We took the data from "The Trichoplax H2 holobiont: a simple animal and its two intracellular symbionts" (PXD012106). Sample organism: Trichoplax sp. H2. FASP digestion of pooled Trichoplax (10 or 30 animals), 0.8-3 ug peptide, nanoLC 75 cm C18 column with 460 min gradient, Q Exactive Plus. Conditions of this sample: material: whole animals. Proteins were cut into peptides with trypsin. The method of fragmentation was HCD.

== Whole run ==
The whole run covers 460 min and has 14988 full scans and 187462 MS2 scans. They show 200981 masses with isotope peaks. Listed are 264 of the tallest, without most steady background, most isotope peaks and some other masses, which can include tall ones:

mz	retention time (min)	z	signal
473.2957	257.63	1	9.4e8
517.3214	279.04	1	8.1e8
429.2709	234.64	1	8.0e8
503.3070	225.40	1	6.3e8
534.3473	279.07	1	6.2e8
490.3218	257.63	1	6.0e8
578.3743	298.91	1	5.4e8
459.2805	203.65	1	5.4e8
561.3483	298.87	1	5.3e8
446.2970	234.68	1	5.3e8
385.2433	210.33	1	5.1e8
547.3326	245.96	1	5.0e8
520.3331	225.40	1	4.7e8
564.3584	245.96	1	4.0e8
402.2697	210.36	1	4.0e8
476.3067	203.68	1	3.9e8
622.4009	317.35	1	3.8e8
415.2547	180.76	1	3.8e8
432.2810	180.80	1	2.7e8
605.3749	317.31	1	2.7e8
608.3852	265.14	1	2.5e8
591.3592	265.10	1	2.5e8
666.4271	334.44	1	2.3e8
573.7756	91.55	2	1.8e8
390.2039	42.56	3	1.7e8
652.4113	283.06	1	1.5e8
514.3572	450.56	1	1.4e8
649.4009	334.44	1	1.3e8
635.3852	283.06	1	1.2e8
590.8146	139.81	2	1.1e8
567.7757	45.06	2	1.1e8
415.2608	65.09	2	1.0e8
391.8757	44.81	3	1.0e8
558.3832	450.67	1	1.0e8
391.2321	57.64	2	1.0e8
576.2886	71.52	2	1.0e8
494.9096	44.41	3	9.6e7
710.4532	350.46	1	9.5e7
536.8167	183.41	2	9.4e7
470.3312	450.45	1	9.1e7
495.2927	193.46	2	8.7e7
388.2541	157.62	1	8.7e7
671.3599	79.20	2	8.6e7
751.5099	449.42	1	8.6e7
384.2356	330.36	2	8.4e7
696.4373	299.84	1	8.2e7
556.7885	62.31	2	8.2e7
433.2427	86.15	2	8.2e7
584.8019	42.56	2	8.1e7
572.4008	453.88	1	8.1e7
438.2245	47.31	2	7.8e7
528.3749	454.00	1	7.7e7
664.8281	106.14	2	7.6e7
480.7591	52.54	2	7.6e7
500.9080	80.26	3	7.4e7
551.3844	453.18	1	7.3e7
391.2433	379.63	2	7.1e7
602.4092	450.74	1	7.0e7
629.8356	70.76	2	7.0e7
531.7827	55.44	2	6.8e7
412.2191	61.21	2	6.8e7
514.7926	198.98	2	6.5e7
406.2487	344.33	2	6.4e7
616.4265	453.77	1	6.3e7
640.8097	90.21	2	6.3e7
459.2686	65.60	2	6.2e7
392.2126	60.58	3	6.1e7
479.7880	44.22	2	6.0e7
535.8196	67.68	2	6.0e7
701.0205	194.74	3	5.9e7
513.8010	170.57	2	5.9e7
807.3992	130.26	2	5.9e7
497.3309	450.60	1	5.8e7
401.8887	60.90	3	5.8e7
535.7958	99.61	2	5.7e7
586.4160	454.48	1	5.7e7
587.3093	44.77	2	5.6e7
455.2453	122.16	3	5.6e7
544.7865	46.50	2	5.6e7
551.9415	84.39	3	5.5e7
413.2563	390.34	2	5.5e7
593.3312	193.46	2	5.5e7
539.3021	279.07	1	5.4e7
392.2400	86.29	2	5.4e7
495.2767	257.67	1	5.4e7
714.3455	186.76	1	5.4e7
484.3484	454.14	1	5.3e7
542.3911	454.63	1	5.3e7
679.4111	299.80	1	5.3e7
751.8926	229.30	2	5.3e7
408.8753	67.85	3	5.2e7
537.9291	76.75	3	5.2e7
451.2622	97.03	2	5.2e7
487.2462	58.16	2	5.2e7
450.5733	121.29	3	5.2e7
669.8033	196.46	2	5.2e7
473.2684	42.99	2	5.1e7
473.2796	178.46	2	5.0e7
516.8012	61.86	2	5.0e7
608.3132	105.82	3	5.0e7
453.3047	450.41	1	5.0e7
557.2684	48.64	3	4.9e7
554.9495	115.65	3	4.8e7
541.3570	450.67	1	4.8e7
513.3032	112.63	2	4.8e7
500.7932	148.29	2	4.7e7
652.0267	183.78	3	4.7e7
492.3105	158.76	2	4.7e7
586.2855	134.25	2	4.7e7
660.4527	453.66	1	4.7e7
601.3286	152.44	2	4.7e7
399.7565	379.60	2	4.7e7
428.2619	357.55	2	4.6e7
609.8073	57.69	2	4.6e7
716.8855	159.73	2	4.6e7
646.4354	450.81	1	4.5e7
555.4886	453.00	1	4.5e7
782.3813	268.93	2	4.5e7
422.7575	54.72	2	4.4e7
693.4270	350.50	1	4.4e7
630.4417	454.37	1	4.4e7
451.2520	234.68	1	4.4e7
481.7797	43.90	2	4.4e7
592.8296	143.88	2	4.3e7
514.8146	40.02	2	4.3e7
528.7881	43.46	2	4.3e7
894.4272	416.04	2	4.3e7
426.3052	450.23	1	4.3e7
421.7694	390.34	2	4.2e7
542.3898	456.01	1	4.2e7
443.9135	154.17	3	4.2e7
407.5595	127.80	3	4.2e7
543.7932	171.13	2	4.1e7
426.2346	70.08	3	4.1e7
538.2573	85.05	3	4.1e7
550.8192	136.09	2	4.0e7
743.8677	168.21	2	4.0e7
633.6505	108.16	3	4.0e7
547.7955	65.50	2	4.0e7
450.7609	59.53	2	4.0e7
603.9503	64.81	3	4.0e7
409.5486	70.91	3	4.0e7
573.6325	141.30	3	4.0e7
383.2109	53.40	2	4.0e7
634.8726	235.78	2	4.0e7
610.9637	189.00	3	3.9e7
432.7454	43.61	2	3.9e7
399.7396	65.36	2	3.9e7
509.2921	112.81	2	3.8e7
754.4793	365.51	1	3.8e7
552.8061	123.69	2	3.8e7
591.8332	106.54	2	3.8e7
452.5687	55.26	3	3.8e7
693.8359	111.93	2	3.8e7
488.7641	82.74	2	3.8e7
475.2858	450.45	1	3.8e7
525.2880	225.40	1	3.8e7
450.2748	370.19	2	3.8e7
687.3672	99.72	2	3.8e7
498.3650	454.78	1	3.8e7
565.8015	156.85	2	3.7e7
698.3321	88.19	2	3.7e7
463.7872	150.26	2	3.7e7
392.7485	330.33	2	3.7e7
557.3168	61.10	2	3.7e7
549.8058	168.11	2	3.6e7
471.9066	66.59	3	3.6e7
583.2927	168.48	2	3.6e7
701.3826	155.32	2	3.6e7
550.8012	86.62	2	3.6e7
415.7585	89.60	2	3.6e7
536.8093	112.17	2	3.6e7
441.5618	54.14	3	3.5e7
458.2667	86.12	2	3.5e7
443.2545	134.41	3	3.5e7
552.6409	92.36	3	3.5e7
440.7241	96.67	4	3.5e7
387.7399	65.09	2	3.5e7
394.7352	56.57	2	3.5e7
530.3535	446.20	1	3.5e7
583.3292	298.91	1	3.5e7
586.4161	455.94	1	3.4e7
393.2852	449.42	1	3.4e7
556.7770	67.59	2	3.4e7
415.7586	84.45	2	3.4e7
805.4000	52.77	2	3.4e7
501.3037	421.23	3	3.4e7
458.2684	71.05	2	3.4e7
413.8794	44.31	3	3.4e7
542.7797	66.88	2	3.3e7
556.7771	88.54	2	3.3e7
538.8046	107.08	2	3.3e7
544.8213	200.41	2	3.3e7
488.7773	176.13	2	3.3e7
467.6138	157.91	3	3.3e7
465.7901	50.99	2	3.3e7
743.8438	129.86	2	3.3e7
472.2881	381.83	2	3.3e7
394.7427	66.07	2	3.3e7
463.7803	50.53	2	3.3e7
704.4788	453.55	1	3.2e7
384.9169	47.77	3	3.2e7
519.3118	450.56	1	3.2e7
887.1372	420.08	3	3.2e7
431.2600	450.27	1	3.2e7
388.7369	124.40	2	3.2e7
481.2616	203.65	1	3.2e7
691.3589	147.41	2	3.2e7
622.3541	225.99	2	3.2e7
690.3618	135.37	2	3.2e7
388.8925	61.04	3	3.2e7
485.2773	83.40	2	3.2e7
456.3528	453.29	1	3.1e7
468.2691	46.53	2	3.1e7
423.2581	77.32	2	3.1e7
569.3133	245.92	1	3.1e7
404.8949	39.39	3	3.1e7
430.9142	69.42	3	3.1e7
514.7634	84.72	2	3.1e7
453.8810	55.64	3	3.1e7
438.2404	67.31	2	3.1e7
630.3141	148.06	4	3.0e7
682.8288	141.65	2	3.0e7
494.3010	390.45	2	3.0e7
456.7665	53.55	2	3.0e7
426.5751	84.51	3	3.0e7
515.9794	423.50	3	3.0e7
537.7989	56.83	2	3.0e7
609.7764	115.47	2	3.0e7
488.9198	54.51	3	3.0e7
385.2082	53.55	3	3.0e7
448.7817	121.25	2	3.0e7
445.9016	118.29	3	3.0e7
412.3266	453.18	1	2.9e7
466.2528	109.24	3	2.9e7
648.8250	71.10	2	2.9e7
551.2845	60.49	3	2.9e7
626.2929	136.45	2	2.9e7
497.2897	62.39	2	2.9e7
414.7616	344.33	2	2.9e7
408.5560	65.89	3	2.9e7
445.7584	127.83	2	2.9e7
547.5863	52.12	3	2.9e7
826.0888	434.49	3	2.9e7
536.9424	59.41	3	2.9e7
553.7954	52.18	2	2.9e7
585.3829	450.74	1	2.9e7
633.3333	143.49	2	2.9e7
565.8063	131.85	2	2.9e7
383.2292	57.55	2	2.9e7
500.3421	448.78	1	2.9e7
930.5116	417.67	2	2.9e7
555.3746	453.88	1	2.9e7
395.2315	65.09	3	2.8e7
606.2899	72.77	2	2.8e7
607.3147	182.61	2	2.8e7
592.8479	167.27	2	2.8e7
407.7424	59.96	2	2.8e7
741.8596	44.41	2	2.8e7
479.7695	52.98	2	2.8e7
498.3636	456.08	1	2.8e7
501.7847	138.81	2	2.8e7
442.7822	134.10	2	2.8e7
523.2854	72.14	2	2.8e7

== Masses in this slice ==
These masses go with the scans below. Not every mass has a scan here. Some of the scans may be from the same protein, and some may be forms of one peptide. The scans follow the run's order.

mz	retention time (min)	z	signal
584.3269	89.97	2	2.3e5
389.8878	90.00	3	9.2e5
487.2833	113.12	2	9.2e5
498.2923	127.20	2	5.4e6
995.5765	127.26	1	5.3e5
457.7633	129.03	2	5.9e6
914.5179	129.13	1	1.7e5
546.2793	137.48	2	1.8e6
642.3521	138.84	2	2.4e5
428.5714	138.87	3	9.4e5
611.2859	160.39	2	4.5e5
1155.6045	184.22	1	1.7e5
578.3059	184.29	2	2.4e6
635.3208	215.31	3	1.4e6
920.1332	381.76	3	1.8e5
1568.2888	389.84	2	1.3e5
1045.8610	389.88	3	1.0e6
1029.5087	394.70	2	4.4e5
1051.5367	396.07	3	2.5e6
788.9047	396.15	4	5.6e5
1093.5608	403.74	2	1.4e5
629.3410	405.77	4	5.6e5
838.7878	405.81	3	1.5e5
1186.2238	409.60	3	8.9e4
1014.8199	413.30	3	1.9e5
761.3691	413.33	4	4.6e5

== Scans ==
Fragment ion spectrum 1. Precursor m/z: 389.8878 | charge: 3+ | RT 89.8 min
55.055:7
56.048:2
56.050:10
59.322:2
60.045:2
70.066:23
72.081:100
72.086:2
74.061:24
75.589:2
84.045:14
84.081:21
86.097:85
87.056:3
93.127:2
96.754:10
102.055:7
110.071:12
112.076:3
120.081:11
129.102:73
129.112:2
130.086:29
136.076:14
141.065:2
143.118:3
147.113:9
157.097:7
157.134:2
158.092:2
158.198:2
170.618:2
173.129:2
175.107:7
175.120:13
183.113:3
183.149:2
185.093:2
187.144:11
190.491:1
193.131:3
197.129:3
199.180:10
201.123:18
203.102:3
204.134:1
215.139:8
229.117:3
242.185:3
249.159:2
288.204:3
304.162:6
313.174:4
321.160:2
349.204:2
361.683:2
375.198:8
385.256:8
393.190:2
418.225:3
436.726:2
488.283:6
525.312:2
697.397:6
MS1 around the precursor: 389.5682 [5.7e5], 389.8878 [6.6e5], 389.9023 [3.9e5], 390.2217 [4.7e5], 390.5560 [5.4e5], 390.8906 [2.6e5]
Candidate peptides:
  TTLLNHIAER (very strong)
Source protein: ABC transporter domain-containing protein (TRIADDRAFT_20563, B3RNB5, Trichoplax adhaerens)
Fragment ions: a1 = 74.061 | immonium E-H2O = 84.045 | immonium L/I = 86.097 | immonium N = 87.056 | immonium E = 102.055 | immonium H = 110.071 | immonium R = 129.112 | y1-NH3 = 158.092 | a2 = 175.107 | y1 = 175.120 | b2-H2O = 185.093 | b2 = 203.102 | y2 = 304.162 | y5(2+) = 313.174 | y6-NH3(2+) = 361.683 | y3 = 375.198 | y7-NH3(2+) = 418.225 | y4 = 488.283

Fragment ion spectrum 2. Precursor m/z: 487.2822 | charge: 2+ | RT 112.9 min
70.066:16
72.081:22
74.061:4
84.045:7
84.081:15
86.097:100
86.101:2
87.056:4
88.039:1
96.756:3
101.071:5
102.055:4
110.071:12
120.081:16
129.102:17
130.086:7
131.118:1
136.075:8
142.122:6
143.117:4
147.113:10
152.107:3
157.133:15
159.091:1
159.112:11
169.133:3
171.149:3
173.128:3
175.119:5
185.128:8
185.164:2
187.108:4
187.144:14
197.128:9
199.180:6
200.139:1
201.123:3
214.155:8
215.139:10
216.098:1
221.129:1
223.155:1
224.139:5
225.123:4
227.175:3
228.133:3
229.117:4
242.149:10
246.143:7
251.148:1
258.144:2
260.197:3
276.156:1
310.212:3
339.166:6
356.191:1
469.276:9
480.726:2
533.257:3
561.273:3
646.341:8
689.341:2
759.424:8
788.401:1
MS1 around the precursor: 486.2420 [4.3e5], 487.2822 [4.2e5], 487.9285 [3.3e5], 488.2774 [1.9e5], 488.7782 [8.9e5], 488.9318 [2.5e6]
Candidate peptides:
  LTLLQEEK (very strong)
Source protein: ABC transporter domain-containing protein (TRIADDRAFT_20563, B3RNB5, Trichoplax adhaerens)
Fragment ions: immonium T = 74.061 | immonium E-H2O = 84.045 | immonium K-NH3 = 84.081 | immonium L/I = 86.097 | immonium Q = 101.071 | immonium E = 102.055 | y1-H2O = 129.102 | y1-NH3 = 130.086 | y1 = 147.113 | a2 = 187.144 | b2-H2O = 197.128 | b2 = 215.139 | y2-H2O = 258.144 | y2 = 276.156 | b3-H2O = 310.212 | y4 = 533.257 | y5 = 646.341 | y6 = 759.424

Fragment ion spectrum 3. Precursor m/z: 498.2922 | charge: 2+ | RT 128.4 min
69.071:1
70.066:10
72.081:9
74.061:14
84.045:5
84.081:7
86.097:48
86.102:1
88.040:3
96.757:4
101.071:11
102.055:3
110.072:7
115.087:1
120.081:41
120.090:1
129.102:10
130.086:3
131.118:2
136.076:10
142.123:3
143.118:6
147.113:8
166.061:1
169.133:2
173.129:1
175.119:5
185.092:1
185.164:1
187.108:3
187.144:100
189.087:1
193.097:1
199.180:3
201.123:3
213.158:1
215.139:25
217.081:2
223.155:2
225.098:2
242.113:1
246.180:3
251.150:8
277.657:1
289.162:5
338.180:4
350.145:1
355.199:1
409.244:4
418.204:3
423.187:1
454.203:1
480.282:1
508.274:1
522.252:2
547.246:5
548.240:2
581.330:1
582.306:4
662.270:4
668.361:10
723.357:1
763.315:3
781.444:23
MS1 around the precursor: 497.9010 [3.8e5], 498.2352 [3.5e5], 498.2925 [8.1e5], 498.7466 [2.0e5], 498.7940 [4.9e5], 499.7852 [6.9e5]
Candidate peptides:
  TILSTAYVK (very strong)
Source protein: Large ribosomal subunit protein uL6 (TRIADDRAFT_63412, B3S9U4, Trichoplax adhaerens)
Fragment ions: immonium V = 72.081 | a1 = 74.061 | immonium K-NH3 = 84.081 | immonium L/I = 86.097 | y1-H2O = 129.102 | y1-NH3 = 130.086 | immonium Y = 136.076 | y1 = 147.113 | int(LS-CO) = 173.129 | a2 = 187.144 | int(ST) = 189.087 | int(LS) = 201.123 | b2 = 215.139 | y2 = 246.180 | y3 = 409.244 | int(STAY) = 423.187 | y4 = 480.282 | y5 = 581.330 | y6 = 668.361 | y7 = 781.444
Likely co-fragmented peptide: LHSPFFTDEENR, 3+, precursor 497.90. Ions: y1 = 175.119 | b2 = 251.150 | y2 = 289.162 | b3 = 338.180 | y3 = 418.204 | y4 = 547.246 | b5 = 582.306 | y5 = 662.270 | y6 = 763.315

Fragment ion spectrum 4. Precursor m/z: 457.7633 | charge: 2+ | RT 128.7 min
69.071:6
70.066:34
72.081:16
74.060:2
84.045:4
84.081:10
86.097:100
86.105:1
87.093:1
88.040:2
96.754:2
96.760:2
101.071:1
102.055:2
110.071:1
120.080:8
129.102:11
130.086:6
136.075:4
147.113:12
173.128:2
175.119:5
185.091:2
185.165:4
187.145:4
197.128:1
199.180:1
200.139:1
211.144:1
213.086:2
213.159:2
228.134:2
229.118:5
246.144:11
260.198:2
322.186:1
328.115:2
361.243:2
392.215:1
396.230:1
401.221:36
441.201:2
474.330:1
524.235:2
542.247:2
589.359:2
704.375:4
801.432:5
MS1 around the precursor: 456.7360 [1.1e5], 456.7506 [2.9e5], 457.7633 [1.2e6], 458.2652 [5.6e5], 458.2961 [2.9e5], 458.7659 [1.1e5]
Candidate peptides:
  IPDDITIK (very strong)
Source protein: Large ribosomal subunit protein uL6 (TRIADDRAFT_63412, B3S9U4, Trichoplax adhaerens)
Fragment ions: immonium P = 70.066 | immonium T = 74.060 | immonium K-NH3 = 84.081 | immonium L/I = 86.097 | immonium D = 88.040 | y1-H2O = 129.102 | y1-NH3 = 130.086 | y1 = 147.113 | int(PD-CO) = 185.091 | b2 = 211.144 | int(PD) = 213.086 | int(DI) = 229.118 | y2 = 260.198 | int(PDD) = 328.115 | y3 = 361.243 | y7-H2O(2+) = 392.215 | y7(2+) = 401.221 | b4 = 441.201 | y4 = 474.330 | int(PDDIT) = 542.247 | y5 = 589.359 | y6 = 704.375 | y7 = 801.432

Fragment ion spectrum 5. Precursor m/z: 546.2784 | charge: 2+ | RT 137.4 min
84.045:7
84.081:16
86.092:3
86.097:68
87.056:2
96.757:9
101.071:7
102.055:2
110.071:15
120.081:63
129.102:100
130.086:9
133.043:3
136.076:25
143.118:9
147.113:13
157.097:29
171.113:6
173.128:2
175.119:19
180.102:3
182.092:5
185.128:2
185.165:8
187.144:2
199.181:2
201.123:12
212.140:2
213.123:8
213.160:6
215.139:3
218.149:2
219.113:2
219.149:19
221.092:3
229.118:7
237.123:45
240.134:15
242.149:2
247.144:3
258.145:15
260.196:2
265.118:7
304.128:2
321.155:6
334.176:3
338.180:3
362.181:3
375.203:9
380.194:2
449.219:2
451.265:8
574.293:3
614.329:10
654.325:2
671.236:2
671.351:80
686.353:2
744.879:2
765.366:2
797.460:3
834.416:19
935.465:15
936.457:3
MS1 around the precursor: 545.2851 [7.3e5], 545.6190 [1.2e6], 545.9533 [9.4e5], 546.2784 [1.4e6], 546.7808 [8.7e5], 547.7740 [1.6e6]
Candidate peptides:
  GVTYGYLYR (very strong)
Source protein: Large ribosomal subunit protein uL6 (TRIADDRAFT_63412, B3S9U4, Trichoplax adhaerens)
Fragment ions: immonium L/I = 86.097 | a2 = 129.102 | immonium Y = 136.076 | b2 = 157.097 | int(VT-CO) = 173.128 | y1 = 175.119 | int(VT) = 201.123 | int(YG) = 221.092 | int(TY-CO) = 237.123 | b3-H2O = 240.134 | b3 = 258.145 | int(TY) = 265.118 | y2-NH3 = 321.155 | int(GYL) = 334.176 | y2 = 338.180 | y3 = 451.265 | y4 = 614.329 | y5-NH3 = 654.325 | y5 = 671.351 | y6 = 834.416 | y7 = 935.465

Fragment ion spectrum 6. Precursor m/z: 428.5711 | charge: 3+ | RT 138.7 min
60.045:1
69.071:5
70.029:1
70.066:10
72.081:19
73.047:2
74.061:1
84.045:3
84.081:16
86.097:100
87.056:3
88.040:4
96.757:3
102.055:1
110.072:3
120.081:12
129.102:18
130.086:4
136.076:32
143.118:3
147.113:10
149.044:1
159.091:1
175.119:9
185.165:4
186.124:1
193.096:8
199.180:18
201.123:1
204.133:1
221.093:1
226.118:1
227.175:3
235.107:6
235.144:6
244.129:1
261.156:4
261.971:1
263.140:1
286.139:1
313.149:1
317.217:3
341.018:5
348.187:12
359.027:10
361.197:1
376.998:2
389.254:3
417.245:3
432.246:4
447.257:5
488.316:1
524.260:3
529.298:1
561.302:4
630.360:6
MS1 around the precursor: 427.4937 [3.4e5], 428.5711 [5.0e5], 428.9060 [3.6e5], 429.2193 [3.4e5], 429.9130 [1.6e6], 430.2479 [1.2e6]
Candidate peptides:
  KFLDGIYVSNK (very strong)
Source protein: Large ribosomal subunit protein uL6 (TRIADDRAFT_63412, B3S9U4, Trichoplax adhaerens)
Fragment ions: immonium S = 60.045 | immonium V = 72.081 | y1(2+) = 74.061 | immonium K-NH3 = 84.081 | immonium L/I = 86.097 | immonium N = 87.056 | immonium D = 88.040 | immonium F = 120.081 | y1-H2O = 129.102 | y1-NH3 = 130.086 | immonium Y = 136.076 | y1 = 147.113 | b3-H2O(2+) = 186.124 | int(YV-CO) = 235.144 | y2-NH3 = 244.129 | y2 = 261.156 | int(YV) = 263.140 | int(LDG) = 286.139 | y3 = 348.187 | b3 = 389.254 | y4 = 447.257 | b5 = 561.302

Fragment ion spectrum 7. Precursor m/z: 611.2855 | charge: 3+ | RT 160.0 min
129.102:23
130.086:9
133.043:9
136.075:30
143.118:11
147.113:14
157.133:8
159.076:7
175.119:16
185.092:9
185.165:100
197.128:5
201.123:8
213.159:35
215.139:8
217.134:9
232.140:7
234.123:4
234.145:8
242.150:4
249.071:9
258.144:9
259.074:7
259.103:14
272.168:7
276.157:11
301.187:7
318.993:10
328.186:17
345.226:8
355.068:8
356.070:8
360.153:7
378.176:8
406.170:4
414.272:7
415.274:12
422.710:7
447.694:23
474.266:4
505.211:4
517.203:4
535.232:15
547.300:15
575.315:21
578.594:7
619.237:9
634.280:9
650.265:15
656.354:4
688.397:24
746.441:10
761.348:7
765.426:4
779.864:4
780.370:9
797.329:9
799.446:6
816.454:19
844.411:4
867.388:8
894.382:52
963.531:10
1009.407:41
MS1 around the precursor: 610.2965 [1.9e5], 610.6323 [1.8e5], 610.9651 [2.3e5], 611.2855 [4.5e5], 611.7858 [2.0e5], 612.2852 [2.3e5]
Candidate peptides:
  QLLAEC[Carbamidomethyl]ESGPLDNTER (weak)
Source protein: ABC transporter domain-containing protein (TRIADDRAFT_20563, B3RNB5, Trichoplax adhaerens), if the peptide is right
Fragment ions: immonium C(cam) = 133.043 | y1 = 175.119 | b2 = 242.150 | y7(2+) = 422.710 | y5 = 634.280 | y7 = 844.411

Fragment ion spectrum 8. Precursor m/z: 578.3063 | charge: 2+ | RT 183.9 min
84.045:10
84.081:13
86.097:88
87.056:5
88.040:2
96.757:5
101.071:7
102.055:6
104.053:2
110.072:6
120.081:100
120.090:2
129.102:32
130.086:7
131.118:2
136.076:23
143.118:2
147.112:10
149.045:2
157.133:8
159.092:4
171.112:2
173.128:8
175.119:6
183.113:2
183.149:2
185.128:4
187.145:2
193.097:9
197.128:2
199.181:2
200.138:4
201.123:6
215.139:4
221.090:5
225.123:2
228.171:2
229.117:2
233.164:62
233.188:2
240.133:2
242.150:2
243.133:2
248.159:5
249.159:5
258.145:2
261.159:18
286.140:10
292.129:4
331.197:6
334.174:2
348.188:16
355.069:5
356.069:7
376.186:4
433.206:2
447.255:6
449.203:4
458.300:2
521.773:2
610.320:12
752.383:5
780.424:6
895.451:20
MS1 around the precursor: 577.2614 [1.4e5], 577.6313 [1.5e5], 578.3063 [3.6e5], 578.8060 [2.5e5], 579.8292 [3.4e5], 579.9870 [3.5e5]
Compared with scan 6, this peptide measures about 128.09 Da lighter. Recurring here: scan 6's y1, y3 and y4. Moved by the same mass: that scan's b3 to 261.159 (b2 here), b5 to 433.206 (b4 here).
Candidate peptides:
  FLDGIYVSNK (very strong)
Source protein: Large ribosomal subunit protein uL6 (TRIADDRAFT_63412, B3S9U4, Trichoplax adhaerens)
Fragment ions: immonium K-NH3 = 84.081 | immonium L/I = 86.097 | immonium N = 87.056 | immonium D = 88.040 | immonium F = 120.081 | y1-H2O = 129.102 | y1-NH3 = 130.086 | immonium Y = 136.076 | int(GI-CO) = 143.118 | y1 = 147.112 | int(GI) = 171.112 | int(LD-CO) = 201.123 | int(LD) = 229.117 | a2 = 233.164 | b2 = 261.159 | int(LDG) = 286.140 | int(GIY) = 334.174 | y3 = 348.188 | b3 = 376.186 | b4 = 433.206 | y4 = 447.255 | int(DGIY) = 449.203 | y5 = 610.320 | y7 = 780.424 | b8 = 895.451

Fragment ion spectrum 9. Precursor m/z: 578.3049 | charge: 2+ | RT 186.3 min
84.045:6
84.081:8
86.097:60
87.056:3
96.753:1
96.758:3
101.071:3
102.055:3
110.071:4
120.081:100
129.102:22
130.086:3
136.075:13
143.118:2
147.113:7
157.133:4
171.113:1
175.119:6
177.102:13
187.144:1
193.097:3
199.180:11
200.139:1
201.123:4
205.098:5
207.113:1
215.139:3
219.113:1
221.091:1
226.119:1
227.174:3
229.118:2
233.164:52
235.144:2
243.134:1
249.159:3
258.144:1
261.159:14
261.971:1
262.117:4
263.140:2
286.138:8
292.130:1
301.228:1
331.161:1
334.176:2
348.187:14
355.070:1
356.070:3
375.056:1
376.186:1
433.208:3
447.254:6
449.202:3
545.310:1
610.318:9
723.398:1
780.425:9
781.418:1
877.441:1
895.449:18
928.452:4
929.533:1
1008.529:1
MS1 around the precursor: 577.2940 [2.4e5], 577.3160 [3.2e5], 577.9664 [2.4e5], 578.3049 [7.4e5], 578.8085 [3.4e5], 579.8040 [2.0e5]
Same precursor as scan 8, but 2 min later. Recurring here: scan 8's b3, b4, b8, y1, y3, y4, y5 and y7.
Candidate peptides:
  FLDGIYVSNK (very strong)
Source protein: Large ribosomal subunit protein uL6 (TRIADDRAFT_63412, B3S9U4, Trichoplax adhaerens)
Fragment ions: immonium K-NH3 = 84.081 | immonium L/I = 86.097 | immonium N = 87.056 | immonium F = 120.081 | y1-H2O = 129.102 | y1-NH3 = 130.086 | immonium Y = 136.075 | int(GI-CO) = 143.118 | y1 = 147.113 | int(GI) = 171.113 | int(LD-CO) = 201.123 | int(LD) = 229.118 | a2 = 233.164 | int(YV-CO) = 235.144 | b2 = 261.159 | int(YV) = 263.140 | int(LDG) = 286.138 | y3-NH3 = 331.161 | int(GIY) = 334.176 | y3 = 348.187 | b3 = 376.186 | b4 = 433.208 | y4 = 447.254 | int(DGIY) = 449.202 | y5 = 610.318 | y6 = 723.398 | y7 = 780.425 | b8-H2O = 877.441 | b8 = 895.449 | y9 = 1008.529

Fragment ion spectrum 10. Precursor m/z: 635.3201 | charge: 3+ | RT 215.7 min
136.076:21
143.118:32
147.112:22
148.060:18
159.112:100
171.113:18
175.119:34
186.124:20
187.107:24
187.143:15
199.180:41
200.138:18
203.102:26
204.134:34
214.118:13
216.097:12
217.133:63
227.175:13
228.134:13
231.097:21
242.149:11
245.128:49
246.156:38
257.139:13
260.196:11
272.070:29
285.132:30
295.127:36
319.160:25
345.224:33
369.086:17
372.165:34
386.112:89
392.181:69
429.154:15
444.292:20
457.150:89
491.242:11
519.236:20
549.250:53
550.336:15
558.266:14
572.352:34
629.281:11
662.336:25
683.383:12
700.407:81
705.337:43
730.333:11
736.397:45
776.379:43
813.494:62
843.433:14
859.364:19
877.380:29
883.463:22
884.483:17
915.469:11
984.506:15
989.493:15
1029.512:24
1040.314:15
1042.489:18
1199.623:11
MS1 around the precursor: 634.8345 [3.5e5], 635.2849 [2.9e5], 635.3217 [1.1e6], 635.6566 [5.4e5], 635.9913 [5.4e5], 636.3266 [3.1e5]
Candidate peptides:
  SVYAHFPINVNITEDGK (very strong)
Source protein: Large ribosomal subunit protein uL6 (TRIADDRAFT_63412, B3S9U4, Trichoplax adhaerens)
Fragment ions: immonium Y = 136.076 | y1 = 147.112 | a2 = 159.112 | y2-H2O = 186.124 | b2 = 187.107 | y2 = 204.134 | y3 = 319.160 | int(YAH) = 372.165 | int(YAHF) = 519.236 | y5 = 549.250 | b5 = 558.266 | y6 = 662.336 | b6 = 705.337 | y7 = 776.379 | b8 = 915.469 | y9 = 989.493 | b9 = 1029.512 | y11 = 1199.623
Likely co-fragmented peptide: GLNTFGEYVIR, 2+, precursor 634.84. Ions: b2 = 171.113 | y1 = 175.119 | y4 = 550.336 | y6 = 736.397 | y7 = 883.463 | y8 = 984.506

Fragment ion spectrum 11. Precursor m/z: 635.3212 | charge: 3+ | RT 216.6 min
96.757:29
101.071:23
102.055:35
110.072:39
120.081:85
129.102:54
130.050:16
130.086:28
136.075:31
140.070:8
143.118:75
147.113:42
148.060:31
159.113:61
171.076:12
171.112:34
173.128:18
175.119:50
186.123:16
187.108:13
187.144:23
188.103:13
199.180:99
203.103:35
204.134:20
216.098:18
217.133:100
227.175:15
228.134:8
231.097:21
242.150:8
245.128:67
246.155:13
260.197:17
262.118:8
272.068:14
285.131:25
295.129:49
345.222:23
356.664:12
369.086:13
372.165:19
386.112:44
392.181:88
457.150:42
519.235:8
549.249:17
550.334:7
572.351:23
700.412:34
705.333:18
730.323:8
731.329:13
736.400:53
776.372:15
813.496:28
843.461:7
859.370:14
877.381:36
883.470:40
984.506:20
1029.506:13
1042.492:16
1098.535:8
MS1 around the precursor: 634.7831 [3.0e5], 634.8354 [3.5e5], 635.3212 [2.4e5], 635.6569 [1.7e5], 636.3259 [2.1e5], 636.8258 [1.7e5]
Same precursor as scan 10. Recurring here: that scan's b2, b6, b9, y1, y2, y5 and y7.
Candidate peptides:
  SVYAHFPINVNITEDGK (strong)
Source protein: Large ribosomal subunit protein uL6 (TRIADDRAFT_63412, B3S9U4, Trichoplax adhaerens)
Fragment ions: immonium E = 102.055 | immonium H = 110.072 | immonium F = 120.081 | y1-H2O = 129.102 | y1-NH3 = 130.086 | immonium Y = 136.075 | y1 = 147.113 | a2 = 159.113 | y2-H2O = 186.123 | b2 = 187.108 | y2 = 204.134 | int(YAH) = 372.165 | int(YAHF) = 519.235 | y5 = 549.249 | b6 = 705.333 | y7 = 776.372 | b9 = 1029.506
Likely co-fragmented peptide: GLNTFGEYVIR, 2+, precursor 634.84. Ions: b2 = 171.112 | y1 = 175.119 | y4 = 550.334 | y6 = 736.400 | y7 = 883.470 | y8 = 984.506

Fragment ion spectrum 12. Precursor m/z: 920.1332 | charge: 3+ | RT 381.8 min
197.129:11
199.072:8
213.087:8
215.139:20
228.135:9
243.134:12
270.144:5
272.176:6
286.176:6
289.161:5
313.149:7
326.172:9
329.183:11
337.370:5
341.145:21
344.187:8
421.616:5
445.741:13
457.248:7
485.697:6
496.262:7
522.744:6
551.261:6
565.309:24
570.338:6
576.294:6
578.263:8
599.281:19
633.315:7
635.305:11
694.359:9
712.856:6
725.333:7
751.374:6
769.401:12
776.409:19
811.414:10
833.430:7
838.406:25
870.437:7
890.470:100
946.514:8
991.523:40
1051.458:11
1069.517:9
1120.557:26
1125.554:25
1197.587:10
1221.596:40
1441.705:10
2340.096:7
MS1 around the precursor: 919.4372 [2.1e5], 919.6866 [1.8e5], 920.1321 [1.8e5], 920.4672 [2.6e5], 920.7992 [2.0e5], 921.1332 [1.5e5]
Candidate peptides:
  IGVYNQHAADQLNLTETPVEYLNR (strong)
Source protein: ABC transporter domain-containing protein (TRIADDRAFT_20563, B3RNB5, Trichoplax adhaerens)
Fragment ions: int(PV) = 197.129 | int(LT) = 215.139 | int(LN) = 228.135 | y2 = 289.161 | int(PVE) = 326.172 | int(NLT) = 329.183 | y7(2+) = 445.741 | y8(2+) = 496.262 | y4 = 565.309 | b11(2+) = 599.281 | y5 = 694.359 | b13(2+) = 712.856 | b14(2+) = 769.401 | y6-NH3 = 776.409 | b15-NH3(2+) = 811.414 | y7 = 890.470 | y8 = 991.523 | b10 = 1069.517 | y9 = 1120.557 | b11 = 1197.587 | y10 = 1221.596 | b21-NH3 = 2340.096

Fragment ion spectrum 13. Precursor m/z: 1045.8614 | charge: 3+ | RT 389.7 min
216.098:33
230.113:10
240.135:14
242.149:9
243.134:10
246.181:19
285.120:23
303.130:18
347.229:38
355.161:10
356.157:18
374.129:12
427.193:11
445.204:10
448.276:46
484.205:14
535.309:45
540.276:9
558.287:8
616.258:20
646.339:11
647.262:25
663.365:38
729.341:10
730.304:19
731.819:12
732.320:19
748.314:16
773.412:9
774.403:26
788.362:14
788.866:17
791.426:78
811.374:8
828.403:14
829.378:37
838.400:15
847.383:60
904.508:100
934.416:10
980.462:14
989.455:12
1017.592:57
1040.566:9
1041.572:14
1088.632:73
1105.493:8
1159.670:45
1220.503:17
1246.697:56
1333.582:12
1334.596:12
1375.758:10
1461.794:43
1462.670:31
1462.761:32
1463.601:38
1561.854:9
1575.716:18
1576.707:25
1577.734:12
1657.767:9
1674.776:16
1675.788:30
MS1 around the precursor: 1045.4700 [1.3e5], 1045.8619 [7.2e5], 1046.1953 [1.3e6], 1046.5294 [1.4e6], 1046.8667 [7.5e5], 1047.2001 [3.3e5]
Candidate peptides:
  [Gln->pyro-Glu]-QKDEYTVSGNDIELVSQSAALLQQSTTVK (very strong)
Source protein: Large ribosomal subunit protein uL6 (TRIADDRAFT_63412, B3S9U4, Trichoplax adhaerens)
Fragment ions: int(SQ) = 216.098 | int(SAA) = 230.113 | b2 = 240.135 | int(LQ) = 242.149 | int(IE) = 243.134 | y2 = 246.181 | int(SQS-H2O) = 285.120 | int(SQS) = 303.130 | y3 = 347.229 | b3 = 355.161 | int(SGND) = 374.129 | int(QQST) = 445.204 | y4 = 448.276 | b4 = 484.205 | y5 = 535.309 | y6-NH3 = 646.339 | b5 = 647.262 | y6 = 663.365 | b6-H2O = 730.304 | b13(2+) = 731.819 | b13(2+) isotope = 732.320 | b6 = 748.314 | y7-H2O = 773.412 | y7-NH3 = 774.403 | b14(2+) = 788.362 | b14(2+) isotope = 788.866 | y7 = 791.426 | b7-H2O = 829.378 | b7 = 847.383 | y8 = 904.508 | b8 = 934.416 | y9 = 1017.592 | y10 = 1088.632 | y11 = 1159.670 | b11 = 1220.503 | y12 = 1246.697 | b12 = 1333.582 | b12 isotope = 1334.596 | y14 = 1461.794 | b14 = 1575.716 | b14 isotope = 1576.707 | b15-NH3 = 1657.767 | b15 = 1674.776 | b15 isotope = 1675.788

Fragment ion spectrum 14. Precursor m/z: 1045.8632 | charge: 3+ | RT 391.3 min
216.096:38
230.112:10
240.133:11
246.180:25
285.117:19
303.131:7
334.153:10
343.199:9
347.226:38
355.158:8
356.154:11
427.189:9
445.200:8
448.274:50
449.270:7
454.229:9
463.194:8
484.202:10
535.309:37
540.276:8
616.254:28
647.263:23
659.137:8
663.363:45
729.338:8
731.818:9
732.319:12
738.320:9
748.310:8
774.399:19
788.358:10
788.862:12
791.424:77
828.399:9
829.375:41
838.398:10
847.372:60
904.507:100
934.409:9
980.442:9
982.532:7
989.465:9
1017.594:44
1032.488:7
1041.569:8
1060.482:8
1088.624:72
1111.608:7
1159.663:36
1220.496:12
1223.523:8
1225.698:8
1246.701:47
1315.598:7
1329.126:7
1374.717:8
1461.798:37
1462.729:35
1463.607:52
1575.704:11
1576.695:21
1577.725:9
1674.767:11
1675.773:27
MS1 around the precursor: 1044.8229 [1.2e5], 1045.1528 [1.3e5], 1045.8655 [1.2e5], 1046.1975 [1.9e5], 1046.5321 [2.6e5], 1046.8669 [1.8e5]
Same precursor as scan 13, but 2 min later. The peaks in common include that scan's y6, y7, y8, y9, y10, y11, y12 and y14.
Candidate peptides:
  [Gln->pyro-Glu]-QKDEYTVSGNDIELVSQSAALLQQSTTVK (very strong)
Source protein: Large ribosomal subunit protein uL6 (TRIADDRAFT_63412, B3S9U4, Trichoplax adhaerens)
Fragment ions: int(SQ) = 216.096 | int(SAA) = 230.112 | b2 = 240.133 | y2 = 246.180 | int(SQS-H2O) = 285.117 | int(SQS) = 303.131 | y3 = 347.226 | b3 = 355.158 | int(QQST) = 445.200 | y4 = 448.274 | b4 = 484.202 | y5 = 535.309 | b5 = 647.263 | y6 = 663.363 | b13(2+) = 731.818 | b13(2+) isotope = 732.319 | b6 = 748.310 | y7-NH3 = 774.399 | b14(2+) = 788.358 | b14(2+) isotope = 788.862 | y7 = 791.424 | b7-H2O = 829.375 | b7 = 847.372 | y8 = 904.507 | b8 = 934.409 | b18-NH3(2+) = 980.442 | y9 = 1017.594 | y10 = 1088.624 | y11 = 1159.663 | b11 = 1220.496 | y12 = 1246.701 | y14 = 1461.798 | b14 = 1575.704 | b14 isotope = 1576.695 | b15 = 1674.767

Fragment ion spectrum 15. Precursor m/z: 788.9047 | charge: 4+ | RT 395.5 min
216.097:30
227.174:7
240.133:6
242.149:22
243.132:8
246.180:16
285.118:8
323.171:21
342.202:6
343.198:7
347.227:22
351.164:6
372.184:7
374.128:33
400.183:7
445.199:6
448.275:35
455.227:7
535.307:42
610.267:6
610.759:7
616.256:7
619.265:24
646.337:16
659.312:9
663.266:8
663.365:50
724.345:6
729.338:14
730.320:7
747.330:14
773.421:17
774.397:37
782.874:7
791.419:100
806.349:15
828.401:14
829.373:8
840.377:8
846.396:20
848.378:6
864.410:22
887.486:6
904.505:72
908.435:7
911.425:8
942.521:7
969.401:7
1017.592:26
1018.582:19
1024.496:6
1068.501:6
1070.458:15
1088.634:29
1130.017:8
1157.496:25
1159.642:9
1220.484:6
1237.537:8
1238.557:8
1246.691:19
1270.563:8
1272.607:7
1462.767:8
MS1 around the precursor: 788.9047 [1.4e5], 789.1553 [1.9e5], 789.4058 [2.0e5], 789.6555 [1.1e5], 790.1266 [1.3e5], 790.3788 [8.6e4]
Compared with scan 14, this peptide measures about 17.02 Da heavier. Recurring here: scan 14's y5, y6, y7, y8, y9, y10, y11 and y12. Moved by the same mass: that scan's b3 to 372.184, b7 to 864.410, b11 to 1237.537.
Candidate peptides:
  QKDEYTVSGNDIELVSQSAALLQQSTTVK (very strong)
Source protein: Large ribosomal subunit protein uL6 (TRIADDRAFT_63412, B3S9U4, Trichoplax adhaerens)
Fragment ions: int(SQ) = 216.097 | int(LL) = 227.174 | b2-NH3 = 240.133 | int(LQ) = 242.149 | int(IE) = 243.132 | y2 = 246.180 | int(ELV) = 342.202 | int(SAAL) = 343.198 | y3 = 347.227 | b3 = 372.184 | int(SGND) = 374.128 | int(GNDI) = 400.183 | int(QQST) = 445.199 | y4 = 448.275 | y5 = 535.307 | b11-H2O(2+) = 610.267 | b11-NH3(2+) = 610.759 | b11(2+) = 619.265 | y6-NH3 = 646.337 | y6 = 663.365 | b6-H2O = 747.330 | y7-H2O = 773.421 | y7-NH3 = 774.397 | y7 = 791.419 | b15(2+) = 846.396 | b7 = 864.410 | y8-NH3 = 887.486 | y8 = 904.505 | y9 = 1017.592 | b20(2+) = 1068.501 | y10 = 1088.634 | y11 = 1159.642 | b11-NH3 = 1220.484 | b11 = 1237.537 | y12 = 1246.691

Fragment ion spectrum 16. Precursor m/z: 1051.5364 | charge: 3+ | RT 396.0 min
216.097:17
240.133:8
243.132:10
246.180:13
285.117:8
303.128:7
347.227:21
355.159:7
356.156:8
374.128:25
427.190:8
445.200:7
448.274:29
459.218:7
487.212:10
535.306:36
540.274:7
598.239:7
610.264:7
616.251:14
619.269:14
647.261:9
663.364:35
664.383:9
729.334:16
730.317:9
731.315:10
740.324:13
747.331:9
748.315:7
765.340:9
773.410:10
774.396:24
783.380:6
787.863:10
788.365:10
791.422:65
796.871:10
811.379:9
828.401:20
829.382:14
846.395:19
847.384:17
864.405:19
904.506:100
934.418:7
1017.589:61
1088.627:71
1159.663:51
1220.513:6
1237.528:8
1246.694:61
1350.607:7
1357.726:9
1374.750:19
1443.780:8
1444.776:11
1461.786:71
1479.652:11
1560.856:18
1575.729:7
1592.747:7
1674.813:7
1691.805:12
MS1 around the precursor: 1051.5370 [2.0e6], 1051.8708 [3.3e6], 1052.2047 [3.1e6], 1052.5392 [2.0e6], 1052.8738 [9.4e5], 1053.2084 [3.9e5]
Same neutral mass as scan 15, at another charge and at about the same time. Shared peaks include that scan's y5, y6, y7, y8, y9, y10, y11 and y12.
Candidate peptides:
  QKDEYTVSGNDIELVSQSAALLQQSTTVK (very strong)
Source protein: Large ribosomal subunit protein uL6 (TRIADDRAFT_63412, B3S9U4, Trichoplax adhaerens)
Fragment ions: int(SQ) = 216.097 | b2-NH3 = 240.133 | int(IE) = 243.132 | y2 = 246.180 | int(SQS-H2O) = 285.117 | int(SQS) = 303.128 | y3 = 347.227 | b3-NH3 = 355.159 | int(SGND) = 374.128 | int(QQST) = 445.200 | y4 = 448.274 | y5 = 535.306 | b11-H2O(2+) = 610.264 | b11(2+) = 619.269 | b5-NH3 = 647.261 | y6 = 663.364 | b13(2+) = 740.324 | b6-H2O = 747.331 | b6-NH3 = 748.315 | b6 = 765.340 | y7-H2O = 773.410 | y7-NH3 = 774.396 | b14-H2O(2+) = 787.863 | b14-NH3(2+) = 788.365 | y7 = 791.422 | b14(2+) = 796.871 | b7-NH3 = 847.384 | b7 = 864.405 | y8 = 904.506 | b8-NH3 = 934.418 | y9 = 1017.589 | y10 = 1088.627 | y11 = 1159.663 | b11 = 1237.528 | y12 = 1246.694 | b12 = 1350.607 | y13-NH3 = 1357.726 | y13 = 1374.750 | y14-H2O = 1443.780 | y14-H2O isotope = 1444.776 | y14 = 1461.786 | b13 = 1479.652 | y15 = 1560.856 | b14 = 1592.747 | b15 = 1691.805

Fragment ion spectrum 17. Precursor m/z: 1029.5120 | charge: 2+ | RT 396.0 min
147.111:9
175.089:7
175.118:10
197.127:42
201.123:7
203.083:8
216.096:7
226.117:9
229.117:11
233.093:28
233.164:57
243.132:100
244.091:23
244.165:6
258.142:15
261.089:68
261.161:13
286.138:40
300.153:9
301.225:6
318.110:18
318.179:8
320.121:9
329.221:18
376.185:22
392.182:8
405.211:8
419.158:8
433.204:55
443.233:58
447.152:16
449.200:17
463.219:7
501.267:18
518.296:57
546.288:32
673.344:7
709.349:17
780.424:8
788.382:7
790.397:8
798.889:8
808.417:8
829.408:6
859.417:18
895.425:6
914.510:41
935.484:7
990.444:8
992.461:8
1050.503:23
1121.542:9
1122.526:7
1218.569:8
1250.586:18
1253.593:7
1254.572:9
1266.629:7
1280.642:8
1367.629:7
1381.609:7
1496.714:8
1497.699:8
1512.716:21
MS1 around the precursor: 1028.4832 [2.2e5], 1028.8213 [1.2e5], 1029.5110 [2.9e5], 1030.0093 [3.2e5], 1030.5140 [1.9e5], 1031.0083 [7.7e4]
Against scan 8, this peptide measures about 902.41 Da heavier. Recurring here: scan 8's b2, b3 and b4. Moved by the same mass: that scan's y3 to 1250.586 (y11 here), y5 to 1512.716 (y13 here).
Candidate peptides:
  FLDGIYVSNKETIDAMEI (very strong)
Source protein: Large ribosomal subunit protein uL6 (TRIADDRAFT_63412, B3S9U4, Trichoplax adhaerens)
Fragment ions: a2 = 233.164 | y2-H2O = 243.132 | b2 = 261.161 | int(LDG) = 286.138 | int(IDA) = 300.153 | int(DAM) = 318.110 | b3 = 376.185 | y3 = 392.182 | a4 = 405.211 | b4 = 433.204 | int(DAME) = 447.152 | int(DGIY) = 449.200 | y4 = 463.219 | a5 = 518.296 | b5 = 546.288 | b6 = 709.349 | a7 = 780.424 | b7 = 808.417 | b9-NH3 = 992.461 | y11 = 1250.586 | b11 = 1266.629 | y13 = 1512.716

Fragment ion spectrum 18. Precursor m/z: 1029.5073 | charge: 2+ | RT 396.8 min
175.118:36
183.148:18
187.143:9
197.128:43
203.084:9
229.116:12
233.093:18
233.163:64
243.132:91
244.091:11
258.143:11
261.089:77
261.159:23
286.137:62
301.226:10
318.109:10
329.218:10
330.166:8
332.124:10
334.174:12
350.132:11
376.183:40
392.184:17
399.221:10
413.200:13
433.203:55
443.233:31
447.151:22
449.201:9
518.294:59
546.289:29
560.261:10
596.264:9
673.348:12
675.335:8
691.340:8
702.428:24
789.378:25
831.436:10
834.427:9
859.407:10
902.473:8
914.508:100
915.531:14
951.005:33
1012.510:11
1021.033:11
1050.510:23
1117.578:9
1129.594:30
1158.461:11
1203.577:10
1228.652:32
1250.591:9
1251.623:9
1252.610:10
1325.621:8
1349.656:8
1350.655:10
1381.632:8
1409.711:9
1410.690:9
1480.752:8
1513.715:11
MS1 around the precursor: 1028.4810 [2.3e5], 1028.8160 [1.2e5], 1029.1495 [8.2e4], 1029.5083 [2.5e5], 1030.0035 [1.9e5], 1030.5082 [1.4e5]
The same precursor as scan 17. The peaks in common include scan 17's b2, b3, b4, b5, y3 and y11.
Candidate peptides:
  FLDGIYVSNKETIDAMEI (very strong)
Source protein: Large ribosomal subunit protein uL6 (TRIADDRAFT_63412, B3S9U4, Trichoplax adhaerens)
Fragment ions: a2 = 233.163 | y2-H2O = 243.132 | b2 = 261.159 | int(LDG) = 286.137 | int(DAM) = 318.109 | int(TID) = 330.166 | int(AME) = 332.124 | int(GIY) = 334.174 | b3 = 376.183 | y3 = 392.184 | int(LDGI) = 399.221 | b4 = 433.203 | int(DAME) = 447.151 | int(DGIY) = 449.201 | a5 = 518.294 | b5 = 546.289 | y12(2+) = 675.335 | y6 = 691.340 | y11 = 1250.591 | y12 = 1349.656 | b12-NH3 = 1350.655 | b13 = 1480.752

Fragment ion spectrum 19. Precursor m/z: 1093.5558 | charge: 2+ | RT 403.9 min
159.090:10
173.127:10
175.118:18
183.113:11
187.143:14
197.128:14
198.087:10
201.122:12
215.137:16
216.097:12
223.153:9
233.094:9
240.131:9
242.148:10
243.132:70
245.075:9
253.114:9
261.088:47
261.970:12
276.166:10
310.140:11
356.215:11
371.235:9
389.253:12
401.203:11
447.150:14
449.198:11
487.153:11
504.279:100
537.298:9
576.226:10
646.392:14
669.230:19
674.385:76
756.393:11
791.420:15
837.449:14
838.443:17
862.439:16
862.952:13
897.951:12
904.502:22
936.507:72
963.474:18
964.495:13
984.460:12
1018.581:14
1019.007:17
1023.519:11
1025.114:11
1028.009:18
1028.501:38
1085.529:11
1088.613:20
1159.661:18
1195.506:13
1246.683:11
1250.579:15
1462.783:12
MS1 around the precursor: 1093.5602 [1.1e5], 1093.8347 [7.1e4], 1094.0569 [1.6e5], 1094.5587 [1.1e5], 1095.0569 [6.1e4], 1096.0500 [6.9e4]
Compared with scan 17, this peptide measures about 128.09 Da heavier. The peaks in common include that scan's y11. Moved by the same mass: scan 17's b2 to 389.253 (b3 here), b3 to 504.279 (b4 here), b5 to 674.385 (b6 here), b6 to 837.449 (b7 here), b7 to 936.507 (b8 here).
Candidate peptides:
  KFLDGIYVSNKETIDAMEI (very strong)
Source protein: Large ribosomal subunit protein uL6 (TRIADDRAFT_63412, B3S9U4, Trichoplax adhaerens)
Fragment ions: int(TI-CO) = 187.143 | int(TI-H2O) = 197.128 | int(TI) = 215.137 | int(ME-CO) = 233.094 | y2-H2O = 243.132 | int(ME) = 261.088 | b2 = 276.166 | b3-H2O = 371.235 | b3 = 389.253 | int(DAME) = 447.150 | int(DGIY) = 449.198 | b4 = 504.279 | b6 = 674.385 | b7 = 837.449 | b15(2+) = 862.439 | b16(2+) = 897.951 | b8 = 936.507 | b17(2+) = 963.474 | b18-H2O(2+) = 1019.007 | b18(2+) = 1028.009 | y11 = 1250.579

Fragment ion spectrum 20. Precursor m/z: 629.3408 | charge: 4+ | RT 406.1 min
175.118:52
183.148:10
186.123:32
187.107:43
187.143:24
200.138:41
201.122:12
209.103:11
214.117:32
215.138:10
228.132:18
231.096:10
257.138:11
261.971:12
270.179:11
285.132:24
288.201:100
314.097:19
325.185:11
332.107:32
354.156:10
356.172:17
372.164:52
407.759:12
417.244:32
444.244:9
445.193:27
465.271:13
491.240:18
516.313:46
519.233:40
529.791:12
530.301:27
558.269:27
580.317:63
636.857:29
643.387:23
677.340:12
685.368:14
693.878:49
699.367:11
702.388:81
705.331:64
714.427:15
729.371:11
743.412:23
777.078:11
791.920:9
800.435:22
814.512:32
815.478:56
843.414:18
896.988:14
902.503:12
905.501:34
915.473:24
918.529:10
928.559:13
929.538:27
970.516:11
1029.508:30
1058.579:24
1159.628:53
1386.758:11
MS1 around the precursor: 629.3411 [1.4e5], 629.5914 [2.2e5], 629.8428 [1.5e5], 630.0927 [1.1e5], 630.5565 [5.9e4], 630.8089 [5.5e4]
Relative to scan 11, this peptide measures about 610.39 Da heavier. Recurring here: scan 11's b2, b6 and b9. Moved by the same mass: that scan's y2 to 814.512 (y7 here), y5 to 1159.628 (y10 here), y7 to 1386.758 (y12 here).
Candidate peptides:
  SVYAHFPINVNITEDGKLVEIR (very strong)
Source protein: Large ribosomal subunit protein uL6 (TRIADDRAFT_63412, B3S9U4, Trichoplax adhaerens)
Fragment ions: y1 = 175.118 | int(GK) = 186.123 | b2 = 187.107 | int(IT-CO) = 187.143 | int(IN-CO) = 200.138 | int(AH) = 209.103 | int(NV) = 214.117 | int(IT) = 215.138 | int(IN) = 228.132 | int(TE) = 231.096 | int(HF-CO) = 257.138 | int(HF) = 285.132 | y2 = 288.201 | int(PIN) = 325.185 | int(AHF) = 356.172 | int(YAH) = 372.164 | y7(2+) = 407.759 | y3 = 417.244 | y8(2+) = 465.271 | y4 = 516.313 | int(YAHF) = 519.233 | y9(2+) = 529.791 | b5 = 558.269 | y10(2+) = 580.317 | y11(2+) = 636.857 | a6 = 677.340 | y12-NH3(2+) = 685.368 | y12(2+) = 693.878 | b6 = 705.331 | y13(2+) = 743.412 | y14-NH3(2+) = 791.920 | y14(2+) = 800.435 | y7 = 814.512 | y16-NH3(2+) = 896.988 | y16(2+) = 905.501 | b8 = 915.473 | y8 = 929.538 | y17-NH3(2+) = 970.516 | b9 = 1029.508 | y9 = 1058.579 | y10 = 1159.628 | y12 = 1386.758

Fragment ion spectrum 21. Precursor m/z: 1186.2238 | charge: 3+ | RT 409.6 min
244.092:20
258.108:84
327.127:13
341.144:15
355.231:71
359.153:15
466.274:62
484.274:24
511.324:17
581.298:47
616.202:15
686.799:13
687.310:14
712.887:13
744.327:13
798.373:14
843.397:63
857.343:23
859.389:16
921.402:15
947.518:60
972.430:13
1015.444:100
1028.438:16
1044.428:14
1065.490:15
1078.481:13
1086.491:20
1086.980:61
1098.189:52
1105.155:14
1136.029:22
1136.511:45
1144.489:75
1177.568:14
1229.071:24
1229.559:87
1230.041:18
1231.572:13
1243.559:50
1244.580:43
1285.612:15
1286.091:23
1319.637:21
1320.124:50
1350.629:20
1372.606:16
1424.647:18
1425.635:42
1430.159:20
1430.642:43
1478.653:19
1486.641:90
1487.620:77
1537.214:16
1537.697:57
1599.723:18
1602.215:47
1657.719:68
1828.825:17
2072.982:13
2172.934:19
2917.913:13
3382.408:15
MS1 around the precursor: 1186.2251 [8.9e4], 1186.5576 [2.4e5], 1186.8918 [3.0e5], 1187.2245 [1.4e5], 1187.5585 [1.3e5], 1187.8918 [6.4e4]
Candidate peptides:
  LIQETNC[Carbamidomethyl]QLWVVEDQTINEVEGDFDDYKR (very strong)
Source protein: ABC transporter domain-containing protein (TRIADDRAFT_20563, B3RNB5, Trichoplax adhaerens)
Fragment ions: int(QET-H2O) = 341.144 | b3 = 355.231 | int(QET) = 359.153 | y3 = 466.274 | b4 = 484.274 | y4 = 581.298 | y11(2+) = 686.799 | y6 = 843.397 | b7 = 859.389 | y16(2+) = 972.430 | y8 = 1015.444 | y17-NH3(2+) = 1028.438 | y18(2+) = 1086.491 | y19(2+) = 1136.029 | y9 = 1144.489 | y20(2+) = 1229.071 | y10 = 1243.559 | y21(2+) = 1285.612 | y11 = 1372.606 | y12 = 1486.641 | y25(2+) = 1537.214 | y13 = 1599.723 | y15 = 1828.825

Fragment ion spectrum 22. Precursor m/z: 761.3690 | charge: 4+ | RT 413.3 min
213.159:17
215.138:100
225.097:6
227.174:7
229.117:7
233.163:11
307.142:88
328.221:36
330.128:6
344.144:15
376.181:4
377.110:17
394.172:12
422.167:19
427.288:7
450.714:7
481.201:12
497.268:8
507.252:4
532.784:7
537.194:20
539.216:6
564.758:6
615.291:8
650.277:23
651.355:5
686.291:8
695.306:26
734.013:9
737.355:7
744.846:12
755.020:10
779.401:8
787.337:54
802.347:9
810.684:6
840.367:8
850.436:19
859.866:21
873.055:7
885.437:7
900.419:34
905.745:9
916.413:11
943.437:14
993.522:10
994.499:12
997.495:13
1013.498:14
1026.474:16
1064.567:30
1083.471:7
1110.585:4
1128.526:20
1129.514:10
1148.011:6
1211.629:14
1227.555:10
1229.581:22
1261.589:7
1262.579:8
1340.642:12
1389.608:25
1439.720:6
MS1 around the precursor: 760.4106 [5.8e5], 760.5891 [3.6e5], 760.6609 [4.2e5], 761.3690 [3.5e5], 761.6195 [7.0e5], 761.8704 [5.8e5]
Candidate peptides:
  TLLVVSHDQAFLDDVC[Carbamidomethyl]TDIIHLDDC[Carbamidomethyl]K (very strong)
Source protein: ABC transporter domain-containing protein (TRIADDRAFT_20563, B3RNB5, Trichoplax adhaerens)
Fragment ions: int(LV) = 213.159 | b2 = 215.138 | int(SH) = 225.097 | int(LL) = 227.174 | int(LD) = 229.117 | y2 = 307.142 | b3 = 328.221 | int(DDV) = 330.128 | int(LDD) = 344.144 | int(FLD) = 376.181 | int(C[Carbamidomethyl]TD) = 377.110 | y6(2+) = 394.172 | y3 = 422.167 | b4 = 427.288 | y7(2+) = 450.714 | int(HLDD) = 481.201 | b9(2+) = 497.268 | y8(2+) = 507.252 | b10(2+) = 532.784 | y4 = 537.194 | y10(2+) = 615.291 | y5 = 650.277 | y11(2+) = 695.306 | y12(2+) = 744.846 | y6 = 787.337 | y13(2+) = 802.347 | y20(3+) = 810.684 | y14(2+) = 859.866 | y7 = 900.419 | y23(3+) = 905.745 | y15(2+) = 916.413 | y24(3+) = 943.437 | b9 = 993.522 | y8 = 1013.498 | b10 = 1064.567 | y9 = 1128.526 | b11 = 1211.629 | y10 = 1229.581 | y11 = 1389.608

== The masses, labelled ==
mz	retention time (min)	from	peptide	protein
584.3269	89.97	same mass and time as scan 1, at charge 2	TTLLNHIAER	ABC transporter domain-containing protein (B3RNB5)
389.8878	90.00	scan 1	TTLLNHIAER	ABC transporter domain-containing protein (B3RNB5)
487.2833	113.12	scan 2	LTLLQEEK	ABC transporter domain-containing protein (B3RNB5)
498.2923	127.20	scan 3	TILSTAYVK	Large ribosomal subunit protein uL6 (B3S9U4)
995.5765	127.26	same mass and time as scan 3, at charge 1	TILSTAYVK	Large ribosomal subunit protein uL6 (B3S9U4)
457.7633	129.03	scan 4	IPDDITIK	Large ribosomal subunit protein uL6 (B3S9U4)
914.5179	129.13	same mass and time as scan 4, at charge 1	IPDDITIK	Large ribosomal subunit protein uL6 (B3S9U4)
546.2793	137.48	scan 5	GVTYGYLYR	Large ribosomal subunit protein uL6 (B3S9U4)
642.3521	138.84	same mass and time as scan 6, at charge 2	KFLDGIYVSNK	Large ribosomal subunit protein uL6 (B3S9U4)
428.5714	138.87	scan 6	KFLDGIYVSNK	Large ribosomal subunit protein uL6 (B3S9U4)
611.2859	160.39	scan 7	QLLAEC[Carbamidomethyl]ESGPLDNTER (only a guess)	ABC transporter domain-containing protein (B3RNB5), if the peptide is right
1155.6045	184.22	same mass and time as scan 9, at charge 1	FLDGIYVSNK	Large ribosomal subunit protein uL6 (B3S9U4)
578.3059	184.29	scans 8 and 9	FLDGIYVSNK	Large ribosomal subunit protein uL6 (B3S9U4)
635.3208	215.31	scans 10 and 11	SVYAHFPINVNITEDGK	Large ribosomal subunit protein uL6 (B3S9U4)
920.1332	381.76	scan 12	IGVYNQHAADQLNLTETPVEYLNR	ABC transporter domain-containing protein (B3RNB5)
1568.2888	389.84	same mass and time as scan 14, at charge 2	[Gln->pyro-Glu]-QKDEYTVSGNDIELVSQSAALLQQSTTVK	Large ribosomal subunit protein uL6 (B3S9U4)
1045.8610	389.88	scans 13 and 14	[Gln->pyro-Glu]-QKDEYTVSGNDIELVSQSAALLQQSTTVK	Large ribosomal subunit protein uL6 (B3S9U4)
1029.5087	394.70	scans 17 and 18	FLDGIYVSNKETIDAMEI	Large ribosomal subunit protein uL6 (B3S9U4)
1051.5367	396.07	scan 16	QKDEYTVSGNDIELVSQSAALLQQSTTVK	Large ribosomal subunit protein uL6 (B3S9U4)
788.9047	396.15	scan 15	QKDEYTVSGNDIELVSQSAALLQQSTTVK	Large ribosomal subunit protein uL6 (B3S9U4)
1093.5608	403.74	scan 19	KFLDGIYVSNKETIDAMEI	Large ribosomal subunit protein uL6 (B3S9U4)
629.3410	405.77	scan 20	SVYAHFPINVNITEDGKLVEIR	Large ribosomal subunit protein uL6 (B3S9U4)
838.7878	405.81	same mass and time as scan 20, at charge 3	SVYAHFPINVNITEDGKLVEIR	Large ribosomal subunit protein uL6 (B3S9U4)
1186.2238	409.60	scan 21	LIQETNC[Carbamidomethyl]QLWVVEDQTINEVEGDFDDYKR	ABC transporter domain-containing protein (B3RNB5)
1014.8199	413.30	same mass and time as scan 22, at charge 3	TLLVVSHDQAFLDDVC[Carbamidomethyl]TDIIHLDDC[Carbamidomethyl]K	ABC transporter domain-containing protein (B3RNB5)
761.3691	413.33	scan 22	TLLVVSHDQAFLDDVC[Carbamidomethyl]TDIIHLDDC[Carbamidomethyl]K	ABC transporter domain-containing protein (B3RNB5)

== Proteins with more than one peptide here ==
- Scans 1, 2, 12, 21 and 22: 5 peptides of ABC transporter domain-containing protein (TRIADDRAFT_20563, B3RNB5, Trichoplax adhaerens). These scans cover residues 62-71, 106-113, 218-243, 413-436 and 524-552 of its 565 residues. Scan 7 may belong here too.
- Scans 3, 4, 5, 6, 8, 9, 10, 11, 13, 14, 15, 16, 17, 18, 19 and 20: 10 peptides of Large ribosomal subunit protein uL6 (TRIADDRAFT_63412, B3S9U4, Trichoplax adhaerens). These scans cover residues 3-19, 80-88, 91-112, 137-165 and 171-189 of its 189 residues.